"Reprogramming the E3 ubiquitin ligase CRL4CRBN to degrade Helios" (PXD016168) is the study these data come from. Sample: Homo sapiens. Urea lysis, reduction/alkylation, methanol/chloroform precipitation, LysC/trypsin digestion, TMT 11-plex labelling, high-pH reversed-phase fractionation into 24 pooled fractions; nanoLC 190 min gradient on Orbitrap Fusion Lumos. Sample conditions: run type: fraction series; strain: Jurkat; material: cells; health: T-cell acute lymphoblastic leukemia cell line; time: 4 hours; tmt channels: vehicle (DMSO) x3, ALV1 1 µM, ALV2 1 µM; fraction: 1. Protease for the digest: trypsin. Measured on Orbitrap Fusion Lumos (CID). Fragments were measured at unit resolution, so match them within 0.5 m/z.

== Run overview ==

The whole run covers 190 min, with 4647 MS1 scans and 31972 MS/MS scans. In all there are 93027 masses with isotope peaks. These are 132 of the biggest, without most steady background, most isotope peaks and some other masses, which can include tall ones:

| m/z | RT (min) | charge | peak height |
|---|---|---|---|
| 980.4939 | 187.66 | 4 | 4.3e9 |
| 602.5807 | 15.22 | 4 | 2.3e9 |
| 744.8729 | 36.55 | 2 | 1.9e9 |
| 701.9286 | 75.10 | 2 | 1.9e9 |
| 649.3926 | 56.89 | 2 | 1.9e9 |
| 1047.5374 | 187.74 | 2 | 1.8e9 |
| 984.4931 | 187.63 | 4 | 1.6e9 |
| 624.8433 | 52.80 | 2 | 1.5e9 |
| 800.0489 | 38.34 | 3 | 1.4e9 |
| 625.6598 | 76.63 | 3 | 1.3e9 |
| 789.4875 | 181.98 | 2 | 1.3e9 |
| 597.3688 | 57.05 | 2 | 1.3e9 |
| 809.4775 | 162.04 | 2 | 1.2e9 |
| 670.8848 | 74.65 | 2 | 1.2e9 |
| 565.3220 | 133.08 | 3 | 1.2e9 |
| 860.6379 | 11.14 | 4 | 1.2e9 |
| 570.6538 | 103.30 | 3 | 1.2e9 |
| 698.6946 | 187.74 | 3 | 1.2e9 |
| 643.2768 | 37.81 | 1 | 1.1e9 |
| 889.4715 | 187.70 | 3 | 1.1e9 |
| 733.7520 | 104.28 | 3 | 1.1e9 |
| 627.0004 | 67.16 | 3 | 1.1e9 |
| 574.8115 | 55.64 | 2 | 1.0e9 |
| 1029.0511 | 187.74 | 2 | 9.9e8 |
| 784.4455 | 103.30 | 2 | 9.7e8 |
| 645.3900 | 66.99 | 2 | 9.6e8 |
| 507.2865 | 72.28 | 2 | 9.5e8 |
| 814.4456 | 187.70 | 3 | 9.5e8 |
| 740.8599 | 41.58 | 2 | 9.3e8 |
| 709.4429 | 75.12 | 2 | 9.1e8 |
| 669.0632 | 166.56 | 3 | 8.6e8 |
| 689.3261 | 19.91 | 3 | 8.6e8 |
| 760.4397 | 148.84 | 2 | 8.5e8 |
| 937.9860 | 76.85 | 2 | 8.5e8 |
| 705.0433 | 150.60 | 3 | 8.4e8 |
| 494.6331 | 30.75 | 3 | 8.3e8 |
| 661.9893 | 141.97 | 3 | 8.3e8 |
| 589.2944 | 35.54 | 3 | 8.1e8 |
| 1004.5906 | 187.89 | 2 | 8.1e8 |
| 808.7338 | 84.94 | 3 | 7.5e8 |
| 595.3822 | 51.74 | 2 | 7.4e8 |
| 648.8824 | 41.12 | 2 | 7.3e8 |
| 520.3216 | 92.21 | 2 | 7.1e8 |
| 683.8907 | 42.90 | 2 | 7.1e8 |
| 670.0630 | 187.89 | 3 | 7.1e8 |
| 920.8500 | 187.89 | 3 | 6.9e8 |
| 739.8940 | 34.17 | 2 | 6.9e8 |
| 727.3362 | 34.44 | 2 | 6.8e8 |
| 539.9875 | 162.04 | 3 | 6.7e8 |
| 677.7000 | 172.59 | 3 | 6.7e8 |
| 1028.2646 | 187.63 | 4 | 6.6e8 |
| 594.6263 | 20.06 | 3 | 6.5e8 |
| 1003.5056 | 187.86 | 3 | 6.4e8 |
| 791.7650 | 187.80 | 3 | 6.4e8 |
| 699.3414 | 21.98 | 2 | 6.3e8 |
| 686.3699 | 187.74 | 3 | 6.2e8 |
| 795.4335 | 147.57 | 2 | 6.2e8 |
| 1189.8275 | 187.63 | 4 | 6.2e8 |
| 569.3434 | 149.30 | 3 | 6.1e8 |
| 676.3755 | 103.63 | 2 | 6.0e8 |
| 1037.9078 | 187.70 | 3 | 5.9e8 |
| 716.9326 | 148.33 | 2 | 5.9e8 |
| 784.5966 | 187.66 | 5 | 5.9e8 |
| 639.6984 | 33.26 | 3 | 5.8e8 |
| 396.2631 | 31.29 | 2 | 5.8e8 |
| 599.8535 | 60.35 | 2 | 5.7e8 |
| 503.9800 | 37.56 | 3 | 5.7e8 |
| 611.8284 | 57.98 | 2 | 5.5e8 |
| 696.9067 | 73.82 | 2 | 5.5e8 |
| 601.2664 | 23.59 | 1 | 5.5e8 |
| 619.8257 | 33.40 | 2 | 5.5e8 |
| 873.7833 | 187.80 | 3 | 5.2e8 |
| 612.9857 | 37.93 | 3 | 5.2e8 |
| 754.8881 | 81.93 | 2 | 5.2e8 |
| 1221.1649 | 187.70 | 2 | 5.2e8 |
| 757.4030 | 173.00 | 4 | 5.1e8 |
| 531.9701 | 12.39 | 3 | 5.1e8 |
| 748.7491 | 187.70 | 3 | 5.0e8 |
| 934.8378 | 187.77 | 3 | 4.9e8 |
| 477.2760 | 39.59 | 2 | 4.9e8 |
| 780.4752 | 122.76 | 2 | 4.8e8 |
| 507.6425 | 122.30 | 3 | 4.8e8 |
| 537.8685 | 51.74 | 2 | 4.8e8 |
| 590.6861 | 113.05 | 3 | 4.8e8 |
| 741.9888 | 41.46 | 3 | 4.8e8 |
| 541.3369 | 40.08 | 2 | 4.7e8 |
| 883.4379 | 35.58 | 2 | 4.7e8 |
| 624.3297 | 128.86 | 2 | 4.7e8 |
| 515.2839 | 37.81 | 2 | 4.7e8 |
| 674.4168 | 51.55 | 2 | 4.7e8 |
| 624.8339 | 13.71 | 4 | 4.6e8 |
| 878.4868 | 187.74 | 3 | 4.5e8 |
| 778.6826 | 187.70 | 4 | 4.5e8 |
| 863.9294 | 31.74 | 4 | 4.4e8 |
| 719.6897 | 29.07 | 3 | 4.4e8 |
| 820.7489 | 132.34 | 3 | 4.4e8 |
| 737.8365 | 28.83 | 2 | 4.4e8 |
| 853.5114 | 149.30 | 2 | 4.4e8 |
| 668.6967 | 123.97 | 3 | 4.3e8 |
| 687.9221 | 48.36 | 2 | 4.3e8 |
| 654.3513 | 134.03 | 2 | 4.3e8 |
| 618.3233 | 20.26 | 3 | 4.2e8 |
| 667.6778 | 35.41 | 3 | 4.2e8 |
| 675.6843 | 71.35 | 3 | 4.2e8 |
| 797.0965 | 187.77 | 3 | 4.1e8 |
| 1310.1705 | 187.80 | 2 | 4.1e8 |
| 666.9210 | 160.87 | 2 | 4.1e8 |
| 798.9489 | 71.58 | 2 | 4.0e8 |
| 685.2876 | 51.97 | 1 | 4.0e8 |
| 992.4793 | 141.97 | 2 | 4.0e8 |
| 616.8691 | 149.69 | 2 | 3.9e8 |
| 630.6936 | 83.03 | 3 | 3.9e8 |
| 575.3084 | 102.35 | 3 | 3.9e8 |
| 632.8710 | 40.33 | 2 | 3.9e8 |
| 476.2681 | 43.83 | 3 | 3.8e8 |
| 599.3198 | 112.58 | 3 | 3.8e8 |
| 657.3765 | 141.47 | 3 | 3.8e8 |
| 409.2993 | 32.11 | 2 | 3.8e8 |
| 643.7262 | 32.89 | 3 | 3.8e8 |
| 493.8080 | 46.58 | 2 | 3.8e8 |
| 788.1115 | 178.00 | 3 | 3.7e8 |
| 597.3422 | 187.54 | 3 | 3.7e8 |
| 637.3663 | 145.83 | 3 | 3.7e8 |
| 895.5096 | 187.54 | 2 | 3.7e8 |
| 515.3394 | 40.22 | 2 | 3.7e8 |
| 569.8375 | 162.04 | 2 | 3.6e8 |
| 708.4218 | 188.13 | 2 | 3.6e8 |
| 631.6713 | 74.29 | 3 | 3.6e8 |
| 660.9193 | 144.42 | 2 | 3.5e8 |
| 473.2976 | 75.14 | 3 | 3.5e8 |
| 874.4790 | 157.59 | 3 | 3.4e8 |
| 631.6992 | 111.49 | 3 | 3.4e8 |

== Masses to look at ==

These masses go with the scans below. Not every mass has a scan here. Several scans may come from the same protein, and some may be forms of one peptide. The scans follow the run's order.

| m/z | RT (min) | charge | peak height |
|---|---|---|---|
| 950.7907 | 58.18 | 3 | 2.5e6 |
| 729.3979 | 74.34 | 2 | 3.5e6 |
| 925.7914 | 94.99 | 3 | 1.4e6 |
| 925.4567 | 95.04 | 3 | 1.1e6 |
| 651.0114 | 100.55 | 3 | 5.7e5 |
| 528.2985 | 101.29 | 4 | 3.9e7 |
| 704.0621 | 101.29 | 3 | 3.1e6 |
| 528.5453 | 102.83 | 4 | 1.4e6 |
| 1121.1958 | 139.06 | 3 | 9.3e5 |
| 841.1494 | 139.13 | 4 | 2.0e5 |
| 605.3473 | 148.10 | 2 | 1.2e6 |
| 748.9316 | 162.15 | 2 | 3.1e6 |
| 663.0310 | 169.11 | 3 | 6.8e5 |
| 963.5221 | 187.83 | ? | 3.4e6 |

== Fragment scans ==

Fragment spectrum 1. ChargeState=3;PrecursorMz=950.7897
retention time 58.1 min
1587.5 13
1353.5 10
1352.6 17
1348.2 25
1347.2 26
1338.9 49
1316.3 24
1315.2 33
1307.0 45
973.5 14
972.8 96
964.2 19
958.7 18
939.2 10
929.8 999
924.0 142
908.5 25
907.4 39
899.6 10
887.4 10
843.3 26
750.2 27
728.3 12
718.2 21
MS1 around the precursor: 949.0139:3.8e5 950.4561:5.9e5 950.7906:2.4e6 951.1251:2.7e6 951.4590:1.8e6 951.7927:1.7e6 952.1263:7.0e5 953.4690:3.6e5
Plausible peptides:
* [TMT6plex]-GNNNVMSNYEAYK[TMT6plex]PSTGAM[Oxidation]GDR (low, 60%)
* none of these (low, 40%)
Source protein: ATP-dependent RNA helicase DDX42 (DDX42, Q86XP3), if the peptide is right
Peak annotations:
mz,ion
750.2,y12++
907.4,y9
908.5,y9 M+1
972.8,b13++
1338.9,b21++
1352.6,b10
1353.5,b10 M+1

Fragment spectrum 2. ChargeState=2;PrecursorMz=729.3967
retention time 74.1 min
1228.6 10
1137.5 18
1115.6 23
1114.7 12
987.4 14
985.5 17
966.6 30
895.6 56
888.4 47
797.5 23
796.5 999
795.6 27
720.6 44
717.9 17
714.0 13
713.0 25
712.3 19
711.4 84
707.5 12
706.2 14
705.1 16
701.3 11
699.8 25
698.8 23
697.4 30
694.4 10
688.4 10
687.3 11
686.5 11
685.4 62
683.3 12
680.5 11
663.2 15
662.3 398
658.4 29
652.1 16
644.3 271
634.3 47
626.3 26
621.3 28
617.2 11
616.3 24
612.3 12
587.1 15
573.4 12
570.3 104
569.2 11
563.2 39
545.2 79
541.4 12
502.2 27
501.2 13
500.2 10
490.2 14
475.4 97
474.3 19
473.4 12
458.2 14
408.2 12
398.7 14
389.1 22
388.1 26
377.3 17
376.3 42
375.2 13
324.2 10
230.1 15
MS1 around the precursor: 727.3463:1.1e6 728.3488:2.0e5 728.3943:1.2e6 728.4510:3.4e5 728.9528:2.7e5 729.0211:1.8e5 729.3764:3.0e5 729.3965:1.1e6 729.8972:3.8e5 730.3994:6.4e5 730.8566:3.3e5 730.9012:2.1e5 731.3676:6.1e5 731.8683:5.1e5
Plausible peptides:
* TADGFAVPEPPK[TMT6plex] (very high, 99%)
Source protein: ATP-dependent RNA helicase DDX42 (DDX42, Q86XP3)
Peak annotations:
mz,ion
376.3,y1
545.2,b6-H2O
563.2,b6
570.3,y3
644.3,b7-H2O
662.3,b7
663.2,b7 M+1
720.6,precursor-H2O++
796.5,y5
797.5,y5 M+1
888.4,b9
895.6,y6
966.6,y7

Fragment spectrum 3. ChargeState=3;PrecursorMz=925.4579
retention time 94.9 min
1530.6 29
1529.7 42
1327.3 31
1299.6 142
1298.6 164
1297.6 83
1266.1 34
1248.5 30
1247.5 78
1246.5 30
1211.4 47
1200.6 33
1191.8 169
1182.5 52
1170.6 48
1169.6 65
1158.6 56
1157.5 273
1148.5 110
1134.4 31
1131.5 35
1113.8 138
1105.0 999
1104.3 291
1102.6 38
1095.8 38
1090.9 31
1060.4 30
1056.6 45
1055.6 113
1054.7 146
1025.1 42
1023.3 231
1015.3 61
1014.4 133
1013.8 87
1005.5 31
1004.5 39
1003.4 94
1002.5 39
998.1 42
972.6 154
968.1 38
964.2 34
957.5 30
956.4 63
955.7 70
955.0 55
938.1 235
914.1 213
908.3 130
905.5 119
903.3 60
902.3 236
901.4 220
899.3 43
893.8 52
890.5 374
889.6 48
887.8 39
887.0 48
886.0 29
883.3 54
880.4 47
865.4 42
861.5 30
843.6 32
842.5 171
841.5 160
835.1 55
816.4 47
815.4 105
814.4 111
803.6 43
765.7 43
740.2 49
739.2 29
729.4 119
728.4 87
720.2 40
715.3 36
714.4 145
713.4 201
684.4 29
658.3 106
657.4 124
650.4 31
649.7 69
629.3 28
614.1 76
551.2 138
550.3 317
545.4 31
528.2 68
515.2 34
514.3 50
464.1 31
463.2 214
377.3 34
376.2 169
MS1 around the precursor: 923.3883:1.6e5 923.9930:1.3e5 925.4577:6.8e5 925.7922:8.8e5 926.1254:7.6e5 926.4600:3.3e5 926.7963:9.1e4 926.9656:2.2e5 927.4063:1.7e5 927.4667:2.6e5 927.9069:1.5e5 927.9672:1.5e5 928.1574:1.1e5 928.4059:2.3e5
Plausible peptides:
* [TMT6plex]-GEQIALNVDGAC[Carbamidomethyl]ADETSTYSSK[TMT6plex] (very high, 99%)
Source protein: DNA-directed RNA polymerase III subunit RPC5 (POLR3E, Q9NVU0)
Peak annotations:
mz,ion
376.2,y1
377.3,y1 M+1
463.2,y2
464.1,y2 M+1
550.3,y3
551.2,y3 M+1
657.4,b4
713.4,y4
728.4,b5
729.4,b12++
814.4,y5
841.5,b6
887.0,b15++
901.4,y6
1002.5,y7
1054.7,b8
1055.6,b8 M+1
1131.5,y8
1169.6,b9
1170.6,b9 M+1
1246.5,y9
1297.6,b11

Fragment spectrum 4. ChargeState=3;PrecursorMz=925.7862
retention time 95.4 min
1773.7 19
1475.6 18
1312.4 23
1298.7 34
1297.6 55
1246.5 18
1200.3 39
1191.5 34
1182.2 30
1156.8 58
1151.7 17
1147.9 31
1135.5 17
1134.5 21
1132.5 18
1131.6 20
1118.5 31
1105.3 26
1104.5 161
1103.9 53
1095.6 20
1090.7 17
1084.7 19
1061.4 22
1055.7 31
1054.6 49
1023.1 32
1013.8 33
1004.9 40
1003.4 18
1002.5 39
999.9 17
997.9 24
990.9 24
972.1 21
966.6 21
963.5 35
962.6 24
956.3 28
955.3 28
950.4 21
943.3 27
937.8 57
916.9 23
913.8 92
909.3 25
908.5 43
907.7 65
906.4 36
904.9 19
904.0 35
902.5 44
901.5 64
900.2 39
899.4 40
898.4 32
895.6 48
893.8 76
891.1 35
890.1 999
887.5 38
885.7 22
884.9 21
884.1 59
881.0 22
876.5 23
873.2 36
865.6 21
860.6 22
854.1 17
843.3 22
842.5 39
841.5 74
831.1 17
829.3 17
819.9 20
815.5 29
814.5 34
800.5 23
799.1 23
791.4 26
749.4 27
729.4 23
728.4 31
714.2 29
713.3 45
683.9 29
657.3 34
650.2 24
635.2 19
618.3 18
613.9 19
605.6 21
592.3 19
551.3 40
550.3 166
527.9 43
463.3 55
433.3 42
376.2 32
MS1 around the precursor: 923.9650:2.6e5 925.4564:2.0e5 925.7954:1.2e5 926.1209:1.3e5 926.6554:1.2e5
Plausible peptides:
* [TMT6plex]-GEQIALN[Deamidated]VDGAC[Carbamidomethyl]ADETSTYSSK[TMT6plex] (very low, 30%)
* none of these (moderate, 70%)
Source protein: DNA-directed RNA polymerase III subunit RPC5 (POLR3E, Q9NVU0), if the peptide is right
Peak annotations:
mz,ion
376.2,y1
463.3,y2
550.3,y3
551.3,y3 M+1
657.3,b4
713.3,y4
728.4,b5
814.5,y5
841.5,b6
842.5,b6 M+1
887.5,b15++
901.5,y6
902.5,y6 M+1
1002.5,y7
1003.4,y7 M+1
1104.5,b19-H2O++
1131.6,y8
1773.7,b15

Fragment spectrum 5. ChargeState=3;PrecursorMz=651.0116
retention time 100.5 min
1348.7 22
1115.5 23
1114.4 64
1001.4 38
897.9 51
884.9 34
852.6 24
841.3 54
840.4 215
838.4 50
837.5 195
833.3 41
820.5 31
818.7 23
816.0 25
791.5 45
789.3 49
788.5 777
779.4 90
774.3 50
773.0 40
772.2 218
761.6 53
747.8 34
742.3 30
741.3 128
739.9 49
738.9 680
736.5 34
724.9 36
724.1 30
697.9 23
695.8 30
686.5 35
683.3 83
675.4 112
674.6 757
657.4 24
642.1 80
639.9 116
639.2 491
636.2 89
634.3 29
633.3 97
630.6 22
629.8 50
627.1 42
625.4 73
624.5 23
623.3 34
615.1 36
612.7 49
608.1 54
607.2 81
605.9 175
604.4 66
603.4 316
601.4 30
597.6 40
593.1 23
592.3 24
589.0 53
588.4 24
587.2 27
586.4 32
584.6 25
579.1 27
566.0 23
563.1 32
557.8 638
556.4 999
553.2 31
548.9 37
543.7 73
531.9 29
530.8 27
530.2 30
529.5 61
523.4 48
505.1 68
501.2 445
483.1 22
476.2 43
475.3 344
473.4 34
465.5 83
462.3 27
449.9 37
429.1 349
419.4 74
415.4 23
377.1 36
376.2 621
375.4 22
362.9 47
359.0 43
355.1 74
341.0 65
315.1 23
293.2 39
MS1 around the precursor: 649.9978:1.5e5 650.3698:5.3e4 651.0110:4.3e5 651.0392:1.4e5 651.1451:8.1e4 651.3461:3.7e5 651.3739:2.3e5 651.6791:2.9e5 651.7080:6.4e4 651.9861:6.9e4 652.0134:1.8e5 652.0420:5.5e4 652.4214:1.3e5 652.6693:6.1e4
Plausible peptides:
* [TMT6plex]-EGHMMDALYAQVK[TMT6plex] (very high, 99%)
Source protein: Partitioning defective 3 homolog (PARD3, Q8TEW0)
Peak annotations:
mz,ion
376.2,y1
377.1,y1 M+1
465.5,b6++
475.3,y2
476.2,y2 M+1
501.2,b7++
553.2,b3
557.8,b8++
586.4,y3-NH3
603.4,y3
604.4,y3 M+1
639.2,b9++
657.4,y4-NH3
674.6,b10++ or y4
738.9,b11++
779.4,b12-H2O++
788.5,b12++
837.5,y5
838.4,y5 M+1
1001.4,b7
1348.7,b10

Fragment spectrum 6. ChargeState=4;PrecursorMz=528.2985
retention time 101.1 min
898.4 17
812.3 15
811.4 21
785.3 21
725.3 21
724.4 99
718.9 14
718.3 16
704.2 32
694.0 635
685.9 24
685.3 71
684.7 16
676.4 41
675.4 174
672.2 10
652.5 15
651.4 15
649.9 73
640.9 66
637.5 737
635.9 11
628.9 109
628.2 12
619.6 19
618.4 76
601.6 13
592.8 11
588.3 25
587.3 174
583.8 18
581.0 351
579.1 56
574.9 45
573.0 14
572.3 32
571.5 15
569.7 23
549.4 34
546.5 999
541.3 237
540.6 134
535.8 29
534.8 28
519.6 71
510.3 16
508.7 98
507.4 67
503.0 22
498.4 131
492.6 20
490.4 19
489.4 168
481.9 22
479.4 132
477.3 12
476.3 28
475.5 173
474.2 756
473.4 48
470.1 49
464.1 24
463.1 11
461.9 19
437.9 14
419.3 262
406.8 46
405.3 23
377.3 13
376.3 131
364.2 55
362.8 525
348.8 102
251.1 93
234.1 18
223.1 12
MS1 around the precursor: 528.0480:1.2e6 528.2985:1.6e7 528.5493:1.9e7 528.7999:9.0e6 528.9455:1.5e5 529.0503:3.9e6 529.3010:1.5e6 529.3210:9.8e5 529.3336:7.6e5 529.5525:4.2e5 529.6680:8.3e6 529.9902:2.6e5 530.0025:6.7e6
Plausible peptides:
* [TMT6plex]-EDLHILFSNHGEIK[TMT6plex] (very high, 99%)
Source protein: Lupus La protein (SSB, P05455)
Peak annotations:
mz,ion
362.8,b4++
376.3,y1
377.3,y1 M+1
406.8,y5++
419.3,b5++
474.2,b2
479.4,b10+++
489.4,y2
490.4,y2 M+1
498.4,y7-H2O++ or b11+++
507.4,y7++
508.7,y11+++
546.5,y12+++
549.4,b7++
581.0,y8++
587.3,b3
588.3,b3 M+1
618.4,y3
637.5,y9++
649.9,b9++
675.4,y4
676.4,y4 M+1
694.0,y10++
724.4,b4
725.3,b4 M+1
811.4,b12++

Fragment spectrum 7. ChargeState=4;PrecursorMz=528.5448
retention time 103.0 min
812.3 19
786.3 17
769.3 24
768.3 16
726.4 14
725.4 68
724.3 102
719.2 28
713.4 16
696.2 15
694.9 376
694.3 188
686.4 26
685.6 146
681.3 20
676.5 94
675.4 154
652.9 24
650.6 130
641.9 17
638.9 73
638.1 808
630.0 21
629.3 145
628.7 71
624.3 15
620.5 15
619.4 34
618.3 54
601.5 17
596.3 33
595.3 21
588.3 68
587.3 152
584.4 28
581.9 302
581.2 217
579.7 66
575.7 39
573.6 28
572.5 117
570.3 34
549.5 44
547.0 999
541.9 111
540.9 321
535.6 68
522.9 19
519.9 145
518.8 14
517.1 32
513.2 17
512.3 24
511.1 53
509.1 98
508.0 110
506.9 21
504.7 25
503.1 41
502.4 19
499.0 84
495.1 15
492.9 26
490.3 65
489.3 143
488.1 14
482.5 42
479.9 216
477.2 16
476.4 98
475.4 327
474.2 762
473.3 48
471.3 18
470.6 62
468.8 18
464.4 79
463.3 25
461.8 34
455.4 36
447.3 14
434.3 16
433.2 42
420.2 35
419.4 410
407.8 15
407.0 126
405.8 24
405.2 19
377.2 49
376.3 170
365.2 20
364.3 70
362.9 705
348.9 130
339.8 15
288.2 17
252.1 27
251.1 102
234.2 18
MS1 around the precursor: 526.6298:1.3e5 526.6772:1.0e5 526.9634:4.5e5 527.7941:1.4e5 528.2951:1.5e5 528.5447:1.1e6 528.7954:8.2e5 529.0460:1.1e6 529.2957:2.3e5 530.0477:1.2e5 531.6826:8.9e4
Compared with scan 6, the neutral mass is about 0.99 Da heavier. Recurring here: that scan's b5++, y1, y2, y4, y5++, y8++, y10++ and y12+++.
Plausible peptides:
* [TMT6plex]-EDLHILFSN[Deamidated]HGEIK[TMT6plex] (high, 95%)
Source protein: Lupus La protein (SSB, P05455)
Peak annotations:
mz,ion
362.9,b4++
376.3,y1
377.2,y1 M+1
407.0,y5++
419.4,b5++
474.2,b2
475.4,b2 M+1
479.9,b10+++
489.3,y2
499.0,y7-H2O++ or b11+++
508.0,y7++
547.0,y12+++
581.2,y8++
587.3,b3
588.3,b3 M+1
638.1,y9++
650.6,b9++
675.4,y4
694.3,y10++
724.3,b4

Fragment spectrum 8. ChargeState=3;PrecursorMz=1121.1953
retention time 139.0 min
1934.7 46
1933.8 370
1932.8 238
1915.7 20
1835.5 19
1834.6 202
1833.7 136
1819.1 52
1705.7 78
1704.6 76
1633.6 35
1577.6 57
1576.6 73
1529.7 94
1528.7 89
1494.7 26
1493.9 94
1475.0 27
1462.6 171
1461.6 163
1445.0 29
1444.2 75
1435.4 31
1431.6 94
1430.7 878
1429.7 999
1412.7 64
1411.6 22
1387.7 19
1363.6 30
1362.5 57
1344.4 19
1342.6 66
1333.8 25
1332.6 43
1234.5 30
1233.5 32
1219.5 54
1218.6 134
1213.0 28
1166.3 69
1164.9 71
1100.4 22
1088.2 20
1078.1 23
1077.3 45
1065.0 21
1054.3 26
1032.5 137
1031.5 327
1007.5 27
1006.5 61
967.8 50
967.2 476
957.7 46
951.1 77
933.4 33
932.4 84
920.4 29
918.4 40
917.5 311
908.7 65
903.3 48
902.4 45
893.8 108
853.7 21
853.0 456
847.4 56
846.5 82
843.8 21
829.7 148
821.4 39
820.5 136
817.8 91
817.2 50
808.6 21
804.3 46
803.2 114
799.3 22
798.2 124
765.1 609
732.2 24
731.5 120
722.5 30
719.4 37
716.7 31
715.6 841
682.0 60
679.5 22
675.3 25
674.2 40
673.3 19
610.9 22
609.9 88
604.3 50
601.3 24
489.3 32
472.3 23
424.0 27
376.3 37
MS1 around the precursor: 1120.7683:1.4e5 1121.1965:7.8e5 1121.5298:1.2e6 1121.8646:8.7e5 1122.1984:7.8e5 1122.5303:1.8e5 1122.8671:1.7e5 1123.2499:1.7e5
Plausible peptides:
* [TMT6plex]-ADEEEEVSDEVDGAEVPNPDSVTDDLK[TMT6plex] (very high, 99%)
Source protein: Lysine-specific demethylase 4C (KDM4C, Q9H3R0)
Peak annotations:
mz,ion
376.3,y1
472.3,y2-NH3
489.3,y2
604.3,y3
609.9,y9++
674.2,b4
715.6,y11++
719.4,y4
731.5,b11++
765.1,y12++
803.2,b5
804.3,b5 M+1
817.8,b13++
820.5,y5
821.4,y5 M+1
829.7,y13++
843.8,b14-H2O++
853.0,b14++
893.8,y15++
917.5,b15++
932.4,b6
933.4,b6 M+1
951.1,y16++
967.2,b16++
1006.5,y7
1007.5,y7 M+1
1031.5,b7
1032.5,b7 M+1
1065.0,y18++
1100.4,b8-H2O
1213.0,b21-H2O++
1218.6,y9
1219.5,y9 M+1
1233.5,b9
1234.5,b9 M+1
1332.6,y10
1333.8,y10 M+1
1362.5,b10
1363.6,b10 M+1
1411.6,y11-H2O
1412.7,y11-NH3
1429.7,y11
1430.7,y11 M+1
1461.6,b11
1462.6,b11 M+1
1493.9,b26++
1528.7,y12
1529.7,y12 M+1
1576.6,b12
1577.6,b12 M+1
1633.6,b13
1704.6,b14
1705.7,b14 M+1
1833.7,b15
1932.8,b16

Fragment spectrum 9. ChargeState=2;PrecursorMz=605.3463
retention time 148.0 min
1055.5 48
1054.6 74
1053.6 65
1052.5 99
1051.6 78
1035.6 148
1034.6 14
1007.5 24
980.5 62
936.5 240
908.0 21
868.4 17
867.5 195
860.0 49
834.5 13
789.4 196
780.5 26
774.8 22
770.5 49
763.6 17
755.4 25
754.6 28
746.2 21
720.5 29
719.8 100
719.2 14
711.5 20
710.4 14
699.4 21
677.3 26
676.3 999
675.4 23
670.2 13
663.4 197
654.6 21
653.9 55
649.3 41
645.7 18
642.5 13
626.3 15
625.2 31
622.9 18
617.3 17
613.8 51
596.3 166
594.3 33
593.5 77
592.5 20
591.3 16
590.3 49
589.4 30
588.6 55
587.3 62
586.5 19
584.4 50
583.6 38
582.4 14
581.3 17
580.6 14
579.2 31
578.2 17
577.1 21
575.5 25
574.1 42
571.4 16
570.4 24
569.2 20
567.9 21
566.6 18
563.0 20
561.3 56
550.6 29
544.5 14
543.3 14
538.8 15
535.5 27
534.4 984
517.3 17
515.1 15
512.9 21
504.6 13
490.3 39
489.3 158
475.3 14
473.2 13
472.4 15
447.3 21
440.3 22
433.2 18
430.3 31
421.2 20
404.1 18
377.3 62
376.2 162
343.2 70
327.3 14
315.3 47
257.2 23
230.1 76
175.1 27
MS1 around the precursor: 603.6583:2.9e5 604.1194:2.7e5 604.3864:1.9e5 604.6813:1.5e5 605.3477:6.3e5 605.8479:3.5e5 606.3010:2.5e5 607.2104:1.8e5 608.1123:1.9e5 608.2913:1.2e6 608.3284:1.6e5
Plausible peptides:
* [TMT6plex]-ISMDIFVR (very high, 99%)
Source protein: Lysine-specific demethylase 4C (KDM4C, Q9H3R0)
Peak annotations:
mz,ion
175.1,y1
257.2,y2-NH3
315.3,a1
343.2,b1
421.2,y3
430.3,b2
534.4,y4
535.5,y4 M+1
561.3,b3
596.3,precursor-H2O++
649.3,y5
676.3,b4
677.3,b4 M+1
789.4,b5
867.5,y7
868.4,y7 M+1
936.5,b6
1035.6,b7

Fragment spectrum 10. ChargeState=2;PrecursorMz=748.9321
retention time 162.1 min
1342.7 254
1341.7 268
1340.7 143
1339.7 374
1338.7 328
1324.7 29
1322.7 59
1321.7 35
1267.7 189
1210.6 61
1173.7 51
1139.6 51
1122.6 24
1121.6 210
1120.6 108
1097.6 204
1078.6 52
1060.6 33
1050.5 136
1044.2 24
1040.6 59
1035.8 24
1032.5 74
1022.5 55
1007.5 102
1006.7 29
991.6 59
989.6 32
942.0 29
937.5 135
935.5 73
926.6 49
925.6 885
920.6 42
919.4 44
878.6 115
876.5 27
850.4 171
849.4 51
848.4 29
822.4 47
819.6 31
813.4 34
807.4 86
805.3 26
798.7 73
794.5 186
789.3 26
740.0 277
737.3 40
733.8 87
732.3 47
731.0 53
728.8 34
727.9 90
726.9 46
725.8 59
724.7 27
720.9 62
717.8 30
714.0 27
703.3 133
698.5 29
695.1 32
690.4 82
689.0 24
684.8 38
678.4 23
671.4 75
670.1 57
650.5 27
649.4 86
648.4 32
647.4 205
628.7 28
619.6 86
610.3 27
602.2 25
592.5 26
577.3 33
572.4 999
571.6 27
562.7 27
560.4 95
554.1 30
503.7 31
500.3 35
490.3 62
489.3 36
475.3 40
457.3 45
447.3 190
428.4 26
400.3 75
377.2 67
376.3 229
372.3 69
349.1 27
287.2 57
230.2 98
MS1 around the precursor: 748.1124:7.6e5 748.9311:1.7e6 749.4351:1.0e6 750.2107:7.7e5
Plausible peptides:
* [TMT6plex]-GLGDMFSLAK[TMT6plex] (very high, 99%)
Source protein: a variant or close relative of Partitioning defective 3 homolog (PARD3, Q8TEW0)
Peak annotations:
mz,ion
287.2,b1
372.3,a2
376.3,y1
377.2,y1 M+1
400.3,b2
447.3,y2
457.3,b3
560.4,y3
572.4,b4
647.4,y4
648.4,y4 M+1
703.3,b5
740.0,precursor-H2O++
794.5,y5
822.4,a6
850.4,b6
919.4,b7-H2O
925.6,y6
926.6,y6 M+1
937.5,b7
1032.5,b8-H2O
1040.6,y7
1050.5,b8
1097.6,y8
1121.6,b9
1122.6,b9 M+1
1210.6,y9

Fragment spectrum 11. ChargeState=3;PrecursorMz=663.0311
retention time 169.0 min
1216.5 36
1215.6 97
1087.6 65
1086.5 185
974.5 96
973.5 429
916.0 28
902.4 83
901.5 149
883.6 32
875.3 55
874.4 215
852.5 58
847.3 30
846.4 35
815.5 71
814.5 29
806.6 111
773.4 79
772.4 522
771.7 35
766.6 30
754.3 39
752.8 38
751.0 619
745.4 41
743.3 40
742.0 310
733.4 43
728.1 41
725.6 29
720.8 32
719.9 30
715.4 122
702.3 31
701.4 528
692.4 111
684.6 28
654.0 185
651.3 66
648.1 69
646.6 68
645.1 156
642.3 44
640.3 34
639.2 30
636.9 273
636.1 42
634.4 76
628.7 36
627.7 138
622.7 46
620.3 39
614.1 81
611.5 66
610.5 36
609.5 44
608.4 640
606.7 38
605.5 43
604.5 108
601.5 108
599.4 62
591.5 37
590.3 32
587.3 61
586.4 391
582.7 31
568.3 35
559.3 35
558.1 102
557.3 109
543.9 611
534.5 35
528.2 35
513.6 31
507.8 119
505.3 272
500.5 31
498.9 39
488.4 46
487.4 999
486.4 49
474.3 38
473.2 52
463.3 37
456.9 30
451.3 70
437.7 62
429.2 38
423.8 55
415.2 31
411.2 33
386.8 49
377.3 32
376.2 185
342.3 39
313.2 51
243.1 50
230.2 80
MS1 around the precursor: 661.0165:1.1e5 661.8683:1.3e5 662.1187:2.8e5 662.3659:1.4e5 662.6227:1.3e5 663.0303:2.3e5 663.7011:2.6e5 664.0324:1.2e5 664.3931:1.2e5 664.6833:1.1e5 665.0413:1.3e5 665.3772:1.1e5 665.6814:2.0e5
Plausible peptides: not identified

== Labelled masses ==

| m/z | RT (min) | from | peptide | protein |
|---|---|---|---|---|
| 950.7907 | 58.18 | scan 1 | [TMT6plex]-GNNNVMSNYEAYK[TMT6plex]PSTGAM[Oxidation]GDR (uncertain) | DDX42, if the peptide is right |
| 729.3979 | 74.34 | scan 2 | TADGFAVPEPPK[TMT6plex] | DDX42 |
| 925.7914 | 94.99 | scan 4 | [TMT6plex]-GEQIALN[Deamidated]VDGAC[Carbamidomethyl]ADETSTYSSK[TMT6plex] (only a guess) | POLR3E, if the peptide is right |
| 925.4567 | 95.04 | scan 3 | [TMT6plex]-GEQIALNVDGAC[Carbamidomethyl]ADETSTYSSK[TMT6plex] | POLR3E |
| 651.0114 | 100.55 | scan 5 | [TMT6plex]-EGHMMDALYAQVK[TMT6plex] | PARD3 |
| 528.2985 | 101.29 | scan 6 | [TMT6plex]-EDLHILFSNHGEIK[TMT6plex] | SSB |
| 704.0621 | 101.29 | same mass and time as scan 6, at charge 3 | [TMT6plex]-EDLHILFSNHGEIK[TMT6plex] | SSB |
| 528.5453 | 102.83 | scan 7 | [TMT6plex]-EDLHILFSN[Deamidated]HGEIK[TMT6plex] | SSB |
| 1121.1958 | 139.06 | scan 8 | [TMT6plex]-ADEEEEVSDEVDGAEVPNPDSVTDDLK[TMT6plex] | KDM4C |
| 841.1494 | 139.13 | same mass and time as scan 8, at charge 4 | [TMT6plex]-ADEEEEVSDEVDGAEVPNPDSVTDDLK[TMT6plex] | KDM4C |
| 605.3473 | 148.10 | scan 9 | [TMT6plex]-ISMDIFVR | KDM4C |
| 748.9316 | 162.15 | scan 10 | [TMT6plex]-GLGDMFSLAK[TMT6plex] | a variant or close relative of PARD3 |
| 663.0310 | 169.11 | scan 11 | unlabelled | - |
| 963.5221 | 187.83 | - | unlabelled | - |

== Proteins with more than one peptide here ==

- Scans 5 and 10: 2 peptides of Partitioning defective 3 homolog (PARD3, Q8TEW0) or of its close relatives.
- Scans 8 and 9: 2 peptides of Lysine-specific demethylase 4C (KDM4C, Q9H3R0). These scans cover residues 317-324 and 385-411 of its 1056 residues.